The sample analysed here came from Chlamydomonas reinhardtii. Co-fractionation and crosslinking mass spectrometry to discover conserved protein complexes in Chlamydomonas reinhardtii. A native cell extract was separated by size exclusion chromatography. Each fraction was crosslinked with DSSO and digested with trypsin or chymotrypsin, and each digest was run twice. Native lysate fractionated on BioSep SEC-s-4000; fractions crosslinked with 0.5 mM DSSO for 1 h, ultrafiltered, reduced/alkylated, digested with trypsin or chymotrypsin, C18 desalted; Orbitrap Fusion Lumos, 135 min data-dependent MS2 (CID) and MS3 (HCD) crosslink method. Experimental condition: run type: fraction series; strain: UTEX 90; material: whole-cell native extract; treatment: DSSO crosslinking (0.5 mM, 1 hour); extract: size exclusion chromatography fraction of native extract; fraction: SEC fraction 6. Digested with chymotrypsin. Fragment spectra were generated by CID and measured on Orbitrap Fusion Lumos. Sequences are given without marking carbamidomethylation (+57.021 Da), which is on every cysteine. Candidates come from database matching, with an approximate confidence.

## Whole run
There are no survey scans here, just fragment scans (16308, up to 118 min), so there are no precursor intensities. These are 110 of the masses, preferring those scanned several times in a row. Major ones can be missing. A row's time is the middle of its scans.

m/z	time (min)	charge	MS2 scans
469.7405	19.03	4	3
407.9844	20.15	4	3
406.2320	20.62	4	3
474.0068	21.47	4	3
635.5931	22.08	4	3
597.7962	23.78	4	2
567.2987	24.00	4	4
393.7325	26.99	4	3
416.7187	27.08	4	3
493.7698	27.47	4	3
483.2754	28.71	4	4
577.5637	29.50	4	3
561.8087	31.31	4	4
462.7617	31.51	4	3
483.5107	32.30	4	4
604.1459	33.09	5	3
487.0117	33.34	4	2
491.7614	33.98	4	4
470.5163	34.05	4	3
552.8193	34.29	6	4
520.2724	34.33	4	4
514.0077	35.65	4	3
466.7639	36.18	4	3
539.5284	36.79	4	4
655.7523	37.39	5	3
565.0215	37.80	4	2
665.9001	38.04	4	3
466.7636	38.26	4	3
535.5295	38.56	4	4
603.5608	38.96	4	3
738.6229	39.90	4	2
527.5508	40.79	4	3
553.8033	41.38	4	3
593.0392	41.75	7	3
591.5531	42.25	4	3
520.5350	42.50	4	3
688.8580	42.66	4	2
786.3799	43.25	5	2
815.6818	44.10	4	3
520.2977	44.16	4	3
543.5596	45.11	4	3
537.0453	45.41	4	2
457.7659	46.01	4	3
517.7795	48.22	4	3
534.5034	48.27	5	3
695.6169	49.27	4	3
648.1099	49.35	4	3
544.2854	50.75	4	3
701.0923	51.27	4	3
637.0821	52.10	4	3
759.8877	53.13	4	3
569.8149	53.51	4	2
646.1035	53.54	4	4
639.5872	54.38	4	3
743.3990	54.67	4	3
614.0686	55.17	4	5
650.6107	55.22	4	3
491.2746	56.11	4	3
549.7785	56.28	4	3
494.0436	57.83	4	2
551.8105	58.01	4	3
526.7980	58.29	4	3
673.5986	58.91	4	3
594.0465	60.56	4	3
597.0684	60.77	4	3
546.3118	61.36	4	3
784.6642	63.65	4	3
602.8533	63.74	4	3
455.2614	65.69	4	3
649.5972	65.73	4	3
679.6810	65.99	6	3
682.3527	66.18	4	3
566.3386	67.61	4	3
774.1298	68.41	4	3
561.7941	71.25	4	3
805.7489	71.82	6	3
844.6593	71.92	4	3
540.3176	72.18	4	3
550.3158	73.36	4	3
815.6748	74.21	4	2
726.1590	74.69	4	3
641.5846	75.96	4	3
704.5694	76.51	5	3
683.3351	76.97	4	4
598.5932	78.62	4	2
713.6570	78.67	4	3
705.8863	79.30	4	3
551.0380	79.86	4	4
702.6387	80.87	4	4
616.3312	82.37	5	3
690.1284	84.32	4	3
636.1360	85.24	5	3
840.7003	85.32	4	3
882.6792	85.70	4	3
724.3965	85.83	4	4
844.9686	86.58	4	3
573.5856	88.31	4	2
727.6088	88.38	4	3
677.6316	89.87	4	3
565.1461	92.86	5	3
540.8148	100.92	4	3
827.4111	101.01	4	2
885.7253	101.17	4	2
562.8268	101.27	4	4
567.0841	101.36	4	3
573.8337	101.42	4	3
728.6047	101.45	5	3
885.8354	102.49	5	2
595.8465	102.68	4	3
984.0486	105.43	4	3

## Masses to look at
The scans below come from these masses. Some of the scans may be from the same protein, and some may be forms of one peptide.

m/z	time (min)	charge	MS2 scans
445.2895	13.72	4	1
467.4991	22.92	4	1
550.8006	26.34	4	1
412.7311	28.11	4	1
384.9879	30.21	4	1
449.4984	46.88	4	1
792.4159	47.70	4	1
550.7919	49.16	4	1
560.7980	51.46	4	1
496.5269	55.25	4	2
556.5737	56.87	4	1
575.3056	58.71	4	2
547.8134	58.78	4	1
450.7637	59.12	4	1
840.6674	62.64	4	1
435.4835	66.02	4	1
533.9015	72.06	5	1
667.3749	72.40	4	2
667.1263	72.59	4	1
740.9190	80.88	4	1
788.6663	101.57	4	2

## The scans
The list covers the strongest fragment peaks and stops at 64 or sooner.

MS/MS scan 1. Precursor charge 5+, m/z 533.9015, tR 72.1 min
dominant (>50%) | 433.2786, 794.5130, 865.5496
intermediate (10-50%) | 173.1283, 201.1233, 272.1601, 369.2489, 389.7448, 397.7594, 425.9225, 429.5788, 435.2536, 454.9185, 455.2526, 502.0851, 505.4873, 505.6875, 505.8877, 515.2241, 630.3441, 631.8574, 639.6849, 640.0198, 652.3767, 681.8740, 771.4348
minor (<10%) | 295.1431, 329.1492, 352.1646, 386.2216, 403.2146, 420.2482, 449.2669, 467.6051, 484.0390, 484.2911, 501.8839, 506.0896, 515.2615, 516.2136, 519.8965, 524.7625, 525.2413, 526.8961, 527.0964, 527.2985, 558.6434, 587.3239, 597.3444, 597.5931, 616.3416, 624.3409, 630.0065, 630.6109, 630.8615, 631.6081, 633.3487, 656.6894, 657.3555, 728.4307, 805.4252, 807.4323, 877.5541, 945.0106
Putative IDs:
* AAHLKANDKIQLPSWVDVVKTGKF 60%
Protein: Small ribosomal subunit protein eS19 (CHLRE_02g106600v5, A8I403), if the peptide is right
Matched peaks: 389.7448 [y7^2] | 435.2536 [b12^3] | 454.9185 [y12^3] | 455.2526 [y12^3 isotope] | 467.6051 [b13^3] | 505.4873 [y22^5] | 505.6875 [y22^5 isotope] | 505.8877 [y22^5 2nd isotope] | 506.0896 [y22^5 3rd isotope] | 558.6434 [b15^3] | 587.3239 [b11-NH3^2] | 624.3409 [y11-H2O^2] | 630.0065 [b17^3] | 630.3441 [b17^3 isotope] | 633.3487 [y11^2] | 652.3767 [b12^2] | 681.8740 [y12^2]

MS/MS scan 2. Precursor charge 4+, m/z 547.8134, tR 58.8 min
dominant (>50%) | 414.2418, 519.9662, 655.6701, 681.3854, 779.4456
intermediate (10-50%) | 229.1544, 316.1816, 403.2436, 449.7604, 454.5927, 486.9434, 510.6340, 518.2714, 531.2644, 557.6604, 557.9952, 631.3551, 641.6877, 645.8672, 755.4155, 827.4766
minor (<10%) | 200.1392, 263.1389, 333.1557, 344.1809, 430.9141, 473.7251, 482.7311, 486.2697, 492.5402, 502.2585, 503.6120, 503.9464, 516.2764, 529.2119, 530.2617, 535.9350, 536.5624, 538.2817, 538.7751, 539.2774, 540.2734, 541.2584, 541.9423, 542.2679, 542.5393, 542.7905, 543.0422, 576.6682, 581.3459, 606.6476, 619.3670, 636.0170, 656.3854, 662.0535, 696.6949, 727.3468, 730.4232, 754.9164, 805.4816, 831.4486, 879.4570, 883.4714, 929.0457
Putative IDs:
* RLTVGLDRHLEAPVIGKQW 99%
Protein: UDP-3-O-acyl-N-acetylglucosamine deacetylase (CHLRE_16g653350v5, A0A2K3CSZ9)
Matched peaks: 316.1816 [y5^2] | 333.1557 [y2] | 414.2418 [y7^2] | 430.9141 [b11^3] | 449.7604 [y8^2] | 454.5927 [b12^3] | 486.9434 [b13^3] | 518.2714 [y4] | 519.9662 [b14^3] | 557.6604 [b15^3] | 557.9952 [b15^3 isotope] | 576.6682 [b16^3] | 581.3459 [b10^2] | 619.3670 [b17^3] | 631.3551 [y5] | 645.8672 [b11^2] | 662.0535 [b18^3] | 681.3854 [b12^2] | 730.4232 [y6] | 779.4456 [b14^2] | 827.4766 [y7]

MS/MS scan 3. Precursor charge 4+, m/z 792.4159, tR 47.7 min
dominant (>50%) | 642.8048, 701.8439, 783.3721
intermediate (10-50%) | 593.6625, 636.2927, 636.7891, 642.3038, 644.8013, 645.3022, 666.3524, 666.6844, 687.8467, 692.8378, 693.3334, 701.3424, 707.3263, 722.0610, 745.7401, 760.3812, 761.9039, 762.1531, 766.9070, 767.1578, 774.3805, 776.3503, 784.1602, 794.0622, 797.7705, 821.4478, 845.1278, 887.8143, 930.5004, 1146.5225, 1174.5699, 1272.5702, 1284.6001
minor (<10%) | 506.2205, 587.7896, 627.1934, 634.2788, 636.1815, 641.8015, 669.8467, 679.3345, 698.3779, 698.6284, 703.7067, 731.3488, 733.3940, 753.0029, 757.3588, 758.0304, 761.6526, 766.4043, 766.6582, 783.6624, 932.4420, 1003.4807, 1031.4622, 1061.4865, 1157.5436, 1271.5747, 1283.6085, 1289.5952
Putative IDs:
* ARASLNEIRAARQAGAAAGTGAVAGVAAGAGAGSQS 60%
Protein: Uncharacterized protein (CHLRE_01g032750v5, A8HQP3), if the peptide is right
Matched peaks: 506.2205 [y6] | 593.6625 [b18^3] | 634.2788 [y8] | 722.0610 [b23^3] | 745.7401 [b24^3] | 776.3503 [y10] | 797.7705 [b26^3] | 821.4478 [b27^3] | 845.1278 [b28^3] | 887.8143 [b30^3] | 930.5004 [b32^3] | 932.4420 [y12] | 1003.4807 [y13]

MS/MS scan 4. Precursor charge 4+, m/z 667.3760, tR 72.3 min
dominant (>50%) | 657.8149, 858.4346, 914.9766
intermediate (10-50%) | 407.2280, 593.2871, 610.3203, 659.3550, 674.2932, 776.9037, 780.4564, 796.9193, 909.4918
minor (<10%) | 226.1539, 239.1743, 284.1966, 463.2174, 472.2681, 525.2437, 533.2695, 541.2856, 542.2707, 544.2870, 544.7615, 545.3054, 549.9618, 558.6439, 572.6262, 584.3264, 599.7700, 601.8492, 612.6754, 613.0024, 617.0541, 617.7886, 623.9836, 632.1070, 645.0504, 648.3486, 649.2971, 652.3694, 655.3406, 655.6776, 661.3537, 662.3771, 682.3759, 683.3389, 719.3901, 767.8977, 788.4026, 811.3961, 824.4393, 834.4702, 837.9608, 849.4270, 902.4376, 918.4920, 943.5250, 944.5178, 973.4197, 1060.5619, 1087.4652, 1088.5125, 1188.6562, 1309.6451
Putative IDs: unknown

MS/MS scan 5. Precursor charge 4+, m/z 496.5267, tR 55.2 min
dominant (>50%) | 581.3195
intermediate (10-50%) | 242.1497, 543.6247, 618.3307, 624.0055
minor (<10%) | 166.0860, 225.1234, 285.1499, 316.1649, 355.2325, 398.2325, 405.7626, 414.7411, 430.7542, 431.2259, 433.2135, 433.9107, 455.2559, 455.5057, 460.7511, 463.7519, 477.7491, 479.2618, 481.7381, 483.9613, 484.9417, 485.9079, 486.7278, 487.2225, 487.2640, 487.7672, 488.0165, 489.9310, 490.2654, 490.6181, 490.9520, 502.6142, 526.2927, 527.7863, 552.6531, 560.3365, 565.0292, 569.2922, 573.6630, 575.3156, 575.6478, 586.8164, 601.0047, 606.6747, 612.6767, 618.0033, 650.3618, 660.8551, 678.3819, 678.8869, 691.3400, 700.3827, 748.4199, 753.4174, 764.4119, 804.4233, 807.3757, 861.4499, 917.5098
Putative IDs:
* IQITQNLATRIRNSHAF 90%
Protein: Dynamin N-terminal domain-containing protein (CHLRE_12g557250v5, A8JGY8)
Matched peaks: 166.0860 [y1] | 225.1234 [b2-NH3] | 242.1497 [b2] | 355.2325 [b3] | 543.6247 [y14^3] | 581.3195 [y15^3] | 586.8164 [y10^2] | 606.6747 [b16^3] | 624.0055 [y16^3] | 700.3827 [y12^2] | 764.4119 [y13^2]

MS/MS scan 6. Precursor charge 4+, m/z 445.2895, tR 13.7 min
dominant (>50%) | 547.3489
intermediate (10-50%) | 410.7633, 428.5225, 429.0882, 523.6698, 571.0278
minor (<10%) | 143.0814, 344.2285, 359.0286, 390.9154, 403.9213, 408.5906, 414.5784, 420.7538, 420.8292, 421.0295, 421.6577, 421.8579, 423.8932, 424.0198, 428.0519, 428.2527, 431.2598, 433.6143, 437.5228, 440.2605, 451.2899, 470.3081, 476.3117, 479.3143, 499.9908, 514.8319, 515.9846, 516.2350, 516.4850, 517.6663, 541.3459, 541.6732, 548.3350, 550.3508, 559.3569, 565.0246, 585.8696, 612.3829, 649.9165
Putative IDs: none found

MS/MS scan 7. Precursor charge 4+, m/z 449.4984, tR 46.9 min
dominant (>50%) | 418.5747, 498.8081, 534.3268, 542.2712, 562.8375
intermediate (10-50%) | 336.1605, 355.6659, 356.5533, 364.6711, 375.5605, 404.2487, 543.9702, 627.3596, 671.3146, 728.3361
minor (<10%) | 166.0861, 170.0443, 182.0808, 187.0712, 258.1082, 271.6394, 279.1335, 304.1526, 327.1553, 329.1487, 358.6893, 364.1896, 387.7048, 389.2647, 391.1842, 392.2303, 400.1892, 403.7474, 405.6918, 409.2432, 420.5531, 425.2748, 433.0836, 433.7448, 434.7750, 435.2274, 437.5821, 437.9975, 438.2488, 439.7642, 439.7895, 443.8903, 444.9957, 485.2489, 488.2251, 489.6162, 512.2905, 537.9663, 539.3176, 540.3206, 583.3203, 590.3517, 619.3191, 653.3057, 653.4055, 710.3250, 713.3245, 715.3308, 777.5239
Putative IDs:
* AVVRVRPAFAGEGRYF 99%
Protein: UDP-3-O-acyl-N-acetylglucosamine deacetylase (CHLRE_16g653350v5, A0A2K3CSZ9)
Matched peaks: 166.0861 [y1] | 187.0712 [internal-GE] | 258.1082 [internal-AGE] | 271.6394 [y4^2] | 327.1553 [y5-H2O^2] | 329.1487 [y2] | 336.1605 [y5^2] | 355.6659 [y6-H2O^2] | 356.5533 [b10^3] | 364.6711 [y6^2] | 375.5605 [b11^3] | 391.1842 [y7-H2O^2] | 400.1892 [y7^2] | 418.5747 [b12^3] | 425.2748 [b8^2] | 437.5821 [b13^3] | 444.9957 [prec-H2O^4] | 485.2489 [y3] | 489.6162 [b14^3] | 498.8081 [b9^2] | 534.3268 [b10^2] | 542.2712 [y4] | 543.9702 [b15^3] | 562.8375 [b11^2] | 627.3596 [b12^2] | 653.3057 [y5-H2O] | 671.3146 [y5] | 710.3250 [y6-H2O] | 728.3361 [y6]

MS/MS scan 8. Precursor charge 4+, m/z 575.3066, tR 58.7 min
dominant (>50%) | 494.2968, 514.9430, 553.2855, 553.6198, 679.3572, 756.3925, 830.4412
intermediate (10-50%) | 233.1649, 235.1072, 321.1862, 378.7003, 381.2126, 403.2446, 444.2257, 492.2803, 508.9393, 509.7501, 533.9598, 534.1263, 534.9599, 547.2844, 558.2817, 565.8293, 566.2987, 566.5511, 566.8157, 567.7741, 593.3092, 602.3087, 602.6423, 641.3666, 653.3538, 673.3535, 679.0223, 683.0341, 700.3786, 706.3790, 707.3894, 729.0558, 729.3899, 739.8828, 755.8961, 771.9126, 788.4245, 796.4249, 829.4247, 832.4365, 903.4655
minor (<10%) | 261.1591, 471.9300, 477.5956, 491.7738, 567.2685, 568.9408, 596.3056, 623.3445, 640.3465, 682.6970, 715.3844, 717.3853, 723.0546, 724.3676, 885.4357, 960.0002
Putative IDs:
* [Acetyl]-ASYKPKSVKDVPAEDFIKAY 85%
* ASYKPK[Acetyl]SVKDVPAEDFIKAY 5%
* ASYKPKSVK[Acetyl]DVPAEDFIKAY 5%
These differ only in where the modification sits.
Protein: Small ribosomal subunit protein eS19 (CHLRE_02g106600v5, A8I403)
Matched peaks (top candidate): 233.1649 [internal-FI-CO] | 235.1072 [y2-H2O] | 261.1591 [internal-FI] | 321.1862 [y5^2] | 378.7003 [y6^2] | 381.2126 [y3] | 471.9300 [b13^3] | 494.2968 [y4] | 514.9430 [b14^3] | 553.2855 [b15^3] | 553.6198 [b15^3 isotope] | 602.3087 [b16^3] | 602.6423 [b16^3 isotope] | 623.3445 [b11^2] | 641.3666 [y5] | 682.6970 [b18^3] | 683.0341 [b18^3 isotope] | 706.3790 [b19^3] | 707.3894 [b13^2] | 729.0558 [y19^3] | 729.3899 [y19^3 isotope] | 756.3925 [y6] | 771.9126 [b14^2] | 829.4247 [b15^2] | 885.4357 [y7]

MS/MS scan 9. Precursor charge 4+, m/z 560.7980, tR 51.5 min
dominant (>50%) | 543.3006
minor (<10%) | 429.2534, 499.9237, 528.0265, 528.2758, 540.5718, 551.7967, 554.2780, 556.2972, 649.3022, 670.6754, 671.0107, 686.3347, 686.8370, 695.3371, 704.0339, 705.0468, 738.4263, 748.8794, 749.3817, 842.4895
Putative IDs:
* ERERDFTPVTASIVDRHVL 60%
Protein: Light-independent protochlorophyllide reductase subunit B (chlB, P36437), if the peptide is right
Matched peaks: 554.2780 [b4-NH3] | 556.2972 [prec-H2O^4] | 670.6754 [b17^3] | 671.0107 [b17^3 isotope] | 686.3347 [b5] | 686.8370 [b12-NH3^2] | 695.3371 [b12^2] | 738.4263 [y6]

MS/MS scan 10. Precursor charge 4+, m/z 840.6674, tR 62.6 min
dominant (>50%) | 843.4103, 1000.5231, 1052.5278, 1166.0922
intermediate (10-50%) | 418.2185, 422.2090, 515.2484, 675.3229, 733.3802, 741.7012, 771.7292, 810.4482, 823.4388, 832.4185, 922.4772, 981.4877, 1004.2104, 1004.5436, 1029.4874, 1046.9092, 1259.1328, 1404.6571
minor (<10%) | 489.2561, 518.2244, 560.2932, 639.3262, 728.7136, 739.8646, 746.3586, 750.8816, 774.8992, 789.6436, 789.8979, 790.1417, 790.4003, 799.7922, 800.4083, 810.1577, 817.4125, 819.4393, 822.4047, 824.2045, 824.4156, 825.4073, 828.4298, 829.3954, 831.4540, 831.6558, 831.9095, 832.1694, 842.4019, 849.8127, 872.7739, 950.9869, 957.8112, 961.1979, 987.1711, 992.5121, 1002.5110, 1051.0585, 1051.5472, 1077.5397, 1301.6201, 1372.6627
Putative IDs:
* SAVAGSPATKTADVGSSRTVGVTTEWPADAAGRW 90%
Protein: PBP domain-containing protein (CHLRE_15g635067v5, A0A2K3CWD5)
Matched peaks: 418.2185 [y3] | 422.2090 [y8^2] | 489.2561 [y4] | 515.2484 [y9^2] | 518.2244 [internal-TTEW] | 560.2932 [y5] | 675.3229 [y6] | 746.3586 [y7] | 825.4073 [y8-H2O] | 843.4103 [y8] | 922.4772 [b20^2] | 950.9869 [b21^2] | 957.8112 [b30^3] | 981.4877 [b31^3] | 1000.5231 [b22^2] | 1029.4874 [y9] | 1166.0922 [b25^2] | 1259.1328 [b26^2]

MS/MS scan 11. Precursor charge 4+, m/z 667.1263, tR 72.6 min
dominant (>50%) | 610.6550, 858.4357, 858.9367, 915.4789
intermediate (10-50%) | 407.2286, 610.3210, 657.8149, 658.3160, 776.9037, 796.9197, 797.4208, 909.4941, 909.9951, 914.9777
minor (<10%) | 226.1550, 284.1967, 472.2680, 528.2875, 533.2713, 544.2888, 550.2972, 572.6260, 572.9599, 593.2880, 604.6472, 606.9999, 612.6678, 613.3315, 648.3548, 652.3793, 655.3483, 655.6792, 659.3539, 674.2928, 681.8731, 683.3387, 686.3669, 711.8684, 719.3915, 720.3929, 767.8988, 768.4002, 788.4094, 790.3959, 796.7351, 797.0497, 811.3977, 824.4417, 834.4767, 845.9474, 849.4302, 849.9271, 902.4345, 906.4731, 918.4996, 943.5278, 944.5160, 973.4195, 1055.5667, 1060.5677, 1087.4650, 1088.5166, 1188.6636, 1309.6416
Putative IDs:
* AAHLKANDKIQLPSWVDVVKTGKF 60%
Protein: Small ribosomal subunit protein eS19 (CHLRE_02g106600v5, A8I403), if the peptide is right
Matched peaks: 652.3793 [b12^2] | 681.8731 [y12^2] | 944.5160 [b17^2]

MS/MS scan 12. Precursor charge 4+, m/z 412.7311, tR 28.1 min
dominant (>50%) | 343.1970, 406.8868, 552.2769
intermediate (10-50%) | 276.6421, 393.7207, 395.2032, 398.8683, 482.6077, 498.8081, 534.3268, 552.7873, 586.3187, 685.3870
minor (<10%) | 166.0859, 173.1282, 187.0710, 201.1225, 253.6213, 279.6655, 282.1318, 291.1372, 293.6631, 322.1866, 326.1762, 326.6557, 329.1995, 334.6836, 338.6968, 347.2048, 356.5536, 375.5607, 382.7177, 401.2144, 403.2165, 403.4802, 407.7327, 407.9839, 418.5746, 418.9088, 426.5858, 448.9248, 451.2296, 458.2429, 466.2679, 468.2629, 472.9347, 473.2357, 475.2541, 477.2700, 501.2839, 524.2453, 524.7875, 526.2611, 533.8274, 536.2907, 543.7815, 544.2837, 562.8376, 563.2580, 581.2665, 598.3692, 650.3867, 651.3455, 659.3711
Against scan 7, the neutral mass is about 147.07 Da lighter. The peaks in common include scan 7's b9^2, b10^2, b10^3, b11^2, b11^3 and b12^3. Shifted by that mass, divided by the ion's charge: that scan's y4 to 395.2032 (y3 here), y5 to 524.2453 (y4 here), y6 to 581.2665 (y5 here), y6^2 to 291.1372 (y5^2 here), y7^2 to 326.6557 (y6^2 here).
Putative IDs:
* AVVRVRPAFAGEGRY 90%
Protein: UDP-3-O-acyl-N-acetylglucosamine deacetylase (CHLRE_16g653350v5, A0A2K3CSZ9)
Matched peaks: 253.6213 [y4-H2O^2] | 282.1318 [y5-H2O^2] | 291.1372 [y5^2] | 326.6557 [y6^2] | 356.5536 [b10^3] | 375.5607 [b11^3] | 395.2032 [y3] | 418.5746 [b12^3] | 418.9088 [b12^3 isotope] | 498.8081 [b9^2] | 524.2453 [y4] | 534.3268 [b10^2] | 562.8376 [b11^2] | 563.2580 [y5-H2O] | 581.2665 [y5]

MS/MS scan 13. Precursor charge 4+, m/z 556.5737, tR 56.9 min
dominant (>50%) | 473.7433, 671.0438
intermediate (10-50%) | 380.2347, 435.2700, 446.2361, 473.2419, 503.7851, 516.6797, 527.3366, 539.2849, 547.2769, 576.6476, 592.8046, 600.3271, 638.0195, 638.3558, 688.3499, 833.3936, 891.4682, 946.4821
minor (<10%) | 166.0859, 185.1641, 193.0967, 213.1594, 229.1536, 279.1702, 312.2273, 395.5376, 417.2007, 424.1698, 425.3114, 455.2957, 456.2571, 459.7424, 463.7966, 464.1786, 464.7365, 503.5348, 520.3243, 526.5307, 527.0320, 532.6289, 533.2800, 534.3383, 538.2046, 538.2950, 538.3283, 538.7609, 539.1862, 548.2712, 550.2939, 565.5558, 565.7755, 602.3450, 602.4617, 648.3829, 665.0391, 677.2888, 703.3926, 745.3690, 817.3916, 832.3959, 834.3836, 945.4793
Putative IDs:
* VIVIAATNRPNSIDPALRRF 85%
Protein: Uncharacterized protein (CHLRE_06g269950v5, A8HW56)
Matched peaks: 166.0859 [y1] | 185.1641 [a2] | 213.1594 [b2] | 312.2273 [b3] | 380.2347 [y6^2] | 425.3114 [b4] | 503.5348 [y18^4] | 503.7851 [y18^4 isotope] | 576.6476 [y15^3] | 600.3271 [y16^3] | 638.0195 [y17^3] | 638.3558 [y17^3 isotope] | 671.0438 [y18^3] | 891.4682 [y16-NH3^2]

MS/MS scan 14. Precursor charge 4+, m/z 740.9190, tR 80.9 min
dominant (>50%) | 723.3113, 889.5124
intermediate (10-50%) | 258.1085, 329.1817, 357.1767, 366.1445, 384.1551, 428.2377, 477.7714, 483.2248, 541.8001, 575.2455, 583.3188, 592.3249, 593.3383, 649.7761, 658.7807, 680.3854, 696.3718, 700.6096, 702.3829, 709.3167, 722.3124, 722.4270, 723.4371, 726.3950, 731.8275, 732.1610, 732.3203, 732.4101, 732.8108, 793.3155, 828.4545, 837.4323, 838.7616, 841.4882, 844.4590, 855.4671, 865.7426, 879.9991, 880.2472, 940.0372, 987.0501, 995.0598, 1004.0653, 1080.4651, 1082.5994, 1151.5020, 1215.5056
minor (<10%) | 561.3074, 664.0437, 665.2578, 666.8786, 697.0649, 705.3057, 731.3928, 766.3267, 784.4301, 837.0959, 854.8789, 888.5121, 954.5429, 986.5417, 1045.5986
Putative IDs:
* RNVDISVAVQTPGGLQVPIVRDADLKSL 60%
Protein: Acetyltransferase component of pyruvate dehydrogenase complex (CHLRE_09g386735v5, A0A2K3DCF4), if the peptide is right
Matched peaks: 329.1817 [internal-VQT] | 428.2377 [b8^2] | 477.7714 [b9^2] | 541.8001 [b10^2] | 583.3188 [b11-H2O^2] | 592.3249 [b11^2] | 593.3383 [y17^3] | 784.4301 [b7] | 855.4671 [b8] | 889.5124 [y17^2] | 940.0372 [y18^2] | 954.5429 [b9] | 995.0598 [y19-H2O^2] | 1004.0653 [y19^2] | 1082.5994 [b10]

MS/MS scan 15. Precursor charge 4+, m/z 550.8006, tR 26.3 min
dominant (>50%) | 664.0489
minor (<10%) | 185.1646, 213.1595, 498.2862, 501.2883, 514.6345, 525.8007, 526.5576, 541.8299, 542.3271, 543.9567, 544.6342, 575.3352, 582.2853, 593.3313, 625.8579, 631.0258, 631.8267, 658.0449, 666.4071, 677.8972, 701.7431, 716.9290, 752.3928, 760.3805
Putative IDs:
* RVVAAALGEAGADADPKAAKRY 60%
Protein: Ketoreductase domain-containing protein (CHLRE_10g442200v5, A8II92), if the peptide is right
Matched peaks: 498.2862 [b11^2] | 501.2883 [y9-H2O^2] | 631.8267 [y12^2] | 760.3805 [y15^2]

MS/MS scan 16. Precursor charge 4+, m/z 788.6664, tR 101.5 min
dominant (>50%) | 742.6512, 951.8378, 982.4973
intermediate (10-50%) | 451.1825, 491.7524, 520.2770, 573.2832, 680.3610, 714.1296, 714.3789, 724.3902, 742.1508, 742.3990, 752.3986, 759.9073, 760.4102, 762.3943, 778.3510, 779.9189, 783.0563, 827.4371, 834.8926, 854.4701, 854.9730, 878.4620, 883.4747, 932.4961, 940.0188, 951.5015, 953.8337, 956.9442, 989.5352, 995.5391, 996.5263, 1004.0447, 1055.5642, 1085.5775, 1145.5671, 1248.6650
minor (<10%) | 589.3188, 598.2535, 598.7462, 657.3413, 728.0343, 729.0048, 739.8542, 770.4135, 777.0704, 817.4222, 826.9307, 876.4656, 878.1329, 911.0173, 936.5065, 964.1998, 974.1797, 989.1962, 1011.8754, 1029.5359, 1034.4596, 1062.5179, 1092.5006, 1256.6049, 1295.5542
Putative IDs:
* DAIGGLENVKRELQELIQYPVEHPEKF 90%
Protein: Uncharacterized protein (CHLRE_06g269950v5, A8HW56)
Matched peaks: 491.7524 [y8^2] | 520.2770 [y4] | 573.2832 [y9^2] | 589.3188 [b16^3] | 657.3413 [y5] | 742.1508 [y25^4] | 742.3990 [y25^4 isotope] | 742.6512 [y25^4 2nd isotope] | 759.9073 [y26^4] | 826.9307 [b15^2] | 827.4371 [b15^2 isotope] | 878.1329 [b23^3] | 878.4620 [b23^3 isotope] | 883.4747 [b16^2] | 932.4961 [y23^3] | 940.0188 [b17^2] | 951.5015 [y24^3] | 951.8378 [y24^3 isotope] | 982.4973 [y8] | 989.1962 [y25^3] | 989.5352 [y25^3 isotope] | 995.5391 [b18-NH3^2] | 1004.0447 [b18^2] | 1085.5775 [b19^2] | 1145.5671 [y9] | 1248.6650 [y20^2]

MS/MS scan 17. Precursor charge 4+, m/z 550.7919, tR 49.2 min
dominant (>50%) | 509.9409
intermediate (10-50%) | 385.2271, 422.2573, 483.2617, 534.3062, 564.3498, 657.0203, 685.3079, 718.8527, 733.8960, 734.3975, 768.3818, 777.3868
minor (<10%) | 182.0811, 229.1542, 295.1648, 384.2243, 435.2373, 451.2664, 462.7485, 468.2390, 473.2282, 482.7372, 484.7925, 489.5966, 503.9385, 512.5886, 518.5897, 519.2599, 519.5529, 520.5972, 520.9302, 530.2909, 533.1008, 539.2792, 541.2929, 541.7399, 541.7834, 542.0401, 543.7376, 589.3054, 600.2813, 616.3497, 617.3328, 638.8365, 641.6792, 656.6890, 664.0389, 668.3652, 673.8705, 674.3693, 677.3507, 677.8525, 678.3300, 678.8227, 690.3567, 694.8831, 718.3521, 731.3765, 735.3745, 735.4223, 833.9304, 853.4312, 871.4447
Putative IDs:
* VRVPEGTNAARGEESLVRM[Oxidation]L 90%
Protein: UDP-3-O-acyl-N-acetylglucosamine deacetylase (CHLRE_16g653350v5, A0A2K3CSZ9)
Matched peaks: 435.2373 [y3] | 462.7485 [b9^2] | 518.5897 [b15^3] | 534.3062 [y4] | 589.3054 [b17^3] | 638.8365 [y11^2] | 690.3567 [b19^3] | 731.3765 [y13^2] | 768.3818 [b15-H2O^2] | 777.3868 [b15^2] | 833.9304 [b16^2]

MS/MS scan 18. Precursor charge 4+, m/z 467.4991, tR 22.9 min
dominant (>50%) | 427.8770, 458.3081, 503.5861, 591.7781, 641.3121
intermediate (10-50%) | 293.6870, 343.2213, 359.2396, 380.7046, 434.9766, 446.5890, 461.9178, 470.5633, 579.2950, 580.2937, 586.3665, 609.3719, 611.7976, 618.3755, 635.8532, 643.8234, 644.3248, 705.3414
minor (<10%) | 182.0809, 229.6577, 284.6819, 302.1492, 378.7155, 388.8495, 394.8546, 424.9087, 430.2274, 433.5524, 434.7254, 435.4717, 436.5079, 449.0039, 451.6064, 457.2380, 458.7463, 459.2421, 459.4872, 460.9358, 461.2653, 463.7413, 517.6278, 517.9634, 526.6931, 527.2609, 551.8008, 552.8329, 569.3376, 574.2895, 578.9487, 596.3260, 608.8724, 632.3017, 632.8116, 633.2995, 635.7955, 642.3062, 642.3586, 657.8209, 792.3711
Putative IDs:
* KRHDADVGSSEVQVARL 90%
Protein: 30S ribosomal protein S15 (CHLRE_06g264300v5, A8HWZ8)
Matched peaks: 229.6577 [y4^2] | 293.6870 [y5^2] | 343.2213 [y6^2] | 359.2396 [y3] | 394.8546 [b11^3] | 427.8770 [b12^3] | 458.3081 [y4] | 470.5633 [b13^3] | 503.5861 [b14^3] | 527.2609 [b10^2] | 569.3376 [y5-NH3] | 579.2950 [b16^3] | 580.2937 [y16^3] | 586.3665 [y5] | 591.7781 [b11^2] | 632.3017 [b12-H2O^2] | 641.3121 [b12^2] | 705.3414 [b13^2]

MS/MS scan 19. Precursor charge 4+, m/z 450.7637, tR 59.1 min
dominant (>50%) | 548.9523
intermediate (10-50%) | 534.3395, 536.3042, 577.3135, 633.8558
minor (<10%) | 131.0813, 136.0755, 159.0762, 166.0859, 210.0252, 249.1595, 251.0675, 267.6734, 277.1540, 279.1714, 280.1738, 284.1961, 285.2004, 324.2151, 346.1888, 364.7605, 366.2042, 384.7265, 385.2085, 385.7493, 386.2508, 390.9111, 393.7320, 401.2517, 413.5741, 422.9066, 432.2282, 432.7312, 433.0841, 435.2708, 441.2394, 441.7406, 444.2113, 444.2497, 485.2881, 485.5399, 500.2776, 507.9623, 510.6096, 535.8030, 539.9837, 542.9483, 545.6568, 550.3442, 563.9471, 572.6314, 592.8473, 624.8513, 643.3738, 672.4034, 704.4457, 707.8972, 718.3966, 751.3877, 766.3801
Putative IDs:
* INTAKKDEVPGIVRLF 85%
* AERLLVLEGDGLVRLF 5%
More than one sequence is compatible with the scan.
Protein: PUM-HD domain-containing protein (CHLRE_12g528950v5, A0A2K3D4N6)
Matched peaks (top candidate): 166.0859 [y1] | 267.6734 [y4^2] | 279.1714 [y2] | 324.2151 [y5^2] | 366.2042 [b10^3] | 385.2085 [b11^3] | 401.2517 [y7^2] | 422.9066 [b12^3] | 435.2708 [y3] | 441.7406 [b8-H2O^2] | 500.2776 [b9^2] | 507.9623 [b14^3] | 534.3395 [y4] | 545.6568 [b15^3] | 577.3135 [b11^2] | 624.8513 [b12-H2O^2] | 633.8558 [b12^2] | 704.4457 [y6]

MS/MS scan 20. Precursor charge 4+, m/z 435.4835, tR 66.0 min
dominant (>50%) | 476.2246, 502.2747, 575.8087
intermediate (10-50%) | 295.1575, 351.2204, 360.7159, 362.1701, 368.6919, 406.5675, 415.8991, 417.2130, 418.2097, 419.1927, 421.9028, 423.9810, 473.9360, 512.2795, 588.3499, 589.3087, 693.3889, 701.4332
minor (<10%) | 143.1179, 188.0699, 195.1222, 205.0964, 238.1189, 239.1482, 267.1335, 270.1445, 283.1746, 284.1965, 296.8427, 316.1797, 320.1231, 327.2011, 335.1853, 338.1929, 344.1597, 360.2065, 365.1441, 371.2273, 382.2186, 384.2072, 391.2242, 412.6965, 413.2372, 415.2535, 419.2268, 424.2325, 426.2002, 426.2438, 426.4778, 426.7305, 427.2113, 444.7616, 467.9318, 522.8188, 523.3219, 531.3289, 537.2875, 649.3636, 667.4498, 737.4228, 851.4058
Putative IDs:
* VRPRPNPADFLRDW 99%
Protein: NmrA-like domain-containing protein (CHLRE_02g142146v5, A8JDK2)
Matched peaks: 205.0964 [y1] | 239.1482 [b2-NH3] | 295.1575 [y4^2] | 296.8427 [b8^3] | 320.1231 [y2] | 335.1853 [b9^3] | 360.7159 [b6^2] | 368.6919 [y5^2] | 384.2072 [b10^3] | 421.9028 [b11^3] | 444.7616 [b8^2] | 473.9360 [b12^3] | 476.2246 [y3] | 502.2747 [b9^2] | 512.2795 [b13^3] | 575.8087 [b10^2] | 589.3087 [y4] | 851.4058 [y6]

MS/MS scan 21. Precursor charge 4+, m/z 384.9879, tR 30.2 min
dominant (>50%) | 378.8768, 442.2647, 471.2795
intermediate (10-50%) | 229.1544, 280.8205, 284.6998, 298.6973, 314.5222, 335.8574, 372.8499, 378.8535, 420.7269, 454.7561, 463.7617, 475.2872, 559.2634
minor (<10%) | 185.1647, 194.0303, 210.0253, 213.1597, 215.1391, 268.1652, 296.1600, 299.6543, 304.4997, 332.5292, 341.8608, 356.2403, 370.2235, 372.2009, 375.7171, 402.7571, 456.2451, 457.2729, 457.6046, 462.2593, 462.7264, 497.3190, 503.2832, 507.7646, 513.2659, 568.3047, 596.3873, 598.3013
Putative IDs:
* LVARGVPADRITRL 90%
Protein: Uncharacterized protein (CHLRE_12g546600v5, A8IYA1)
Matched peaks: 185.1647 [a2] | 213.1597 [b2] | 215.1391 [internal-IT] | 268.1652 [internal-VPA] | 298.6973 [b6^2] | 314.5222 [y8^3] | 442.2647 [y12^3] | 471.2795 [y8^2] | 475.2872 [y13^3] | 497.3190 [b5] | 596.3873 [b6]

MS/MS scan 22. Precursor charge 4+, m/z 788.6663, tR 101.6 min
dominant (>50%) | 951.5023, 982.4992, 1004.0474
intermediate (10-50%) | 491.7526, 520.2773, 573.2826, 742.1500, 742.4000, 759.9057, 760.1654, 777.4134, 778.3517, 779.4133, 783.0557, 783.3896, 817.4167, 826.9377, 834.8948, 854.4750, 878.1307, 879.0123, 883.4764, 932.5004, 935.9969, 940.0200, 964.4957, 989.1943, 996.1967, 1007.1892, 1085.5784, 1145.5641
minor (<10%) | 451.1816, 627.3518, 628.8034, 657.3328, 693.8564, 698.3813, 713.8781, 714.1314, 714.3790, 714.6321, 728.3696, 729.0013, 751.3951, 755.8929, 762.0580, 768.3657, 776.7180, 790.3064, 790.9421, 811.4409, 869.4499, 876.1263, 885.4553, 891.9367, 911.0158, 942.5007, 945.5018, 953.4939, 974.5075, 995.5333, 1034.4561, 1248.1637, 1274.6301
The same precursor as scan 16 and at about the same time. The peaks in common include that scan's y8^2, y9, y9^2, y23^3, y24^3, y25^3, y25^4 and y26^4.
Putative IDs:
* DAIGGLENVKRELQELIQYPVEHPEKF 99%
Protein: Uncharacterized protein (CHLRE_06g269950v5, A8HW56)
Matched peaks: 491.7526 [y8^2] | 520.2773 [y4] | 573.2826 [y9^2] | 628.8034 [y10-NH3^2] | 657.3328 [y5] | 693.8564 [y11^2] | 698.3813 [b13^2] | 713.8781 [y24^4] | 714.1314 [y24^4 isotope] | 714.3790 [y24^4 2nd isotope] | 714.6321 [y24^4 3rd isotope] | 742.1500 [y25^4] | 742.4000 [y25^4 isotope] | 759.9057 [y26^4] | 768.3657 [y6-H2O] | 826.9377 [b15^2] | 878.1307 [b23^3] | 883.4764 [b16^2] | 885.4553 [y7] | 932.5004 [y23^3] | 940.0200 [b17^2] | 951.5023 [y24^3] | 953.4939 [b25^3] | 964.4957 [y8-H2O] | 982.4992 [y8] | 989.1943 [y25^3] | 995.5333 [b18-NH3^2] | 996.1967 [b26^3] | 1004.0474 [b18^2] | 1085.5784 [b19^2] | 1145.5641 [y9] | 1248.1637 [b22^2]

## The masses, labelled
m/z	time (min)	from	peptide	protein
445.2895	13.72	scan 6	unassigned	-
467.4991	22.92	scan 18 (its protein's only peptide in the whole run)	KRHDADVGSSEVQVARL	30S ribosomal protein S15 (A8HWZ8) (rests on one peptide)
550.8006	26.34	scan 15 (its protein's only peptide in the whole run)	RVVAAALGEAGADADPKAAKRY (uncertain)	Ketoreductase domain-containing protein (A8II92), if the peptide is right (rests on one peptide)
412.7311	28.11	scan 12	AVVRVRPAFAGEGRY	UDP-3-O-acyl-N-acetylglucosamine deacetylase (A0A2K3CSZ9)
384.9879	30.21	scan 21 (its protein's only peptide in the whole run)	LVARGVPADRITRL	Uncharacterized protein (A8IYA1) (rests on one peptide)
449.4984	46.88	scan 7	AVVRVRPAFAGEGRYF	UDP-3-O-acyl-N-acetylglucosamine deacetylase (A0A2K3CSZ9)
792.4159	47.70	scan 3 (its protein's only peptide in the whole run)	ARASLNEIRAARQAGAAAGTGAVAGVAAGAGAGSQS (uncertain)	Uncharacterized protein (A8HQP3), if the peptide is right (rests on one peptide)
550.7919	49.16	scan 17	VRVPEGTNAARGEESLVRM[Oxidation]L	UDP-3-O-acyl-N-acetylglucosamine deacetylase (A0A2K3CSZ9)
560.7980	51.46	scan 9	ERERDFTPVTASIVDRHVL (uncertain)	chlB, if the peptide is right
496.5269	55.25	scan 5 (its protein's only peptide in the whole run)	IQITQNLATRIRNSHAF	Dynamin N-terminal domain-containing protein (A8JGY8) (rests on one peptide)
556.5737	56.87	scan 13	VIVIAATNRPNSIDPALRRF	Uncharacterized protein (A8HW56)
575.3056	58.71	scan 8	[Acetyl]-ASYKPKSVKDVPAEDFIKAY (site uncertain)	Small ribosomal subunit protein eS19 (A8I403)
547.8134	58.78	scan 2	RLTVGLDRHLEAPVIGKQW	UDP-3-O-acyl-N-acetylglucosamine deacetylase (A0A2K3CSZ9)
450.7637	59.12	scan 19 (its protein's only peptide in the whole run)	INTAKKDEVPGIVRLF	PUM-HD domain-containing protein (A0A2K3D4N6) (rests on one peptide)
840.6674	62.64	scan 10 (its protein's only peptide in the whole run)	SAVAGSPATKTADVGSSRTVGVTTEWPADAAGRW	PBP domain-containing protein (A0A2K3CWD5) (rests on one peptide)
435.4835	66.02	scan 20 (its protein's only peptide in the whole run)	VRPRPNPADFLRDW	NmrA-like domain-containing protein (A8JDK2) (rests on one peptide)
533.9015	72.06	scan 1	AAHLKANDKIQLPSWVDVVKTGKF (uncertain)	Small ribosomal subunit protein eS19 (A8I403), if the peptide is right
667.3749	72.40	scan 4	unassigned	-
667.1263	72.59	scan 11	AAHLKANDKIQLPSWVDVVKTGKF (uncertain)	Small ribosomal subunit protein eS19 (A8I403), if the peptide is right
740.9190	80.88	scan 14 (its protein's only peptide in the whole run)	RNVDISVAVQTPGGLQVPIVRDADLKSL (uncertain)	Acetyltransferase component of pyruvate dehydrogenase complex (A0A2K3DCF4), if the peptide is right (rests on one peptide)
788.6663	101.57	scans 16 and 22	DAIGGLENVKRELQELIQYPVEHPEKF	Uncharacterized protein (A8HW56)

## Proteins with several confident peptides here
- Scans 2, 7, 12 and 17: 4 peptides of UDP-3-O-acyl-N-acetylglucosamine deacetylase (CHLRE_16g653350v5, A0A2K3CSZ9). These scans cover residues 124-159 and 384-402 of its 609 residues.
- Scans 13, 16 and 22: 2 peptides of Uncharacterized protein (CHLRE_06g269950v5, A8HW56). These scans cover residues 348-367 and 484-510 of its 817 residues.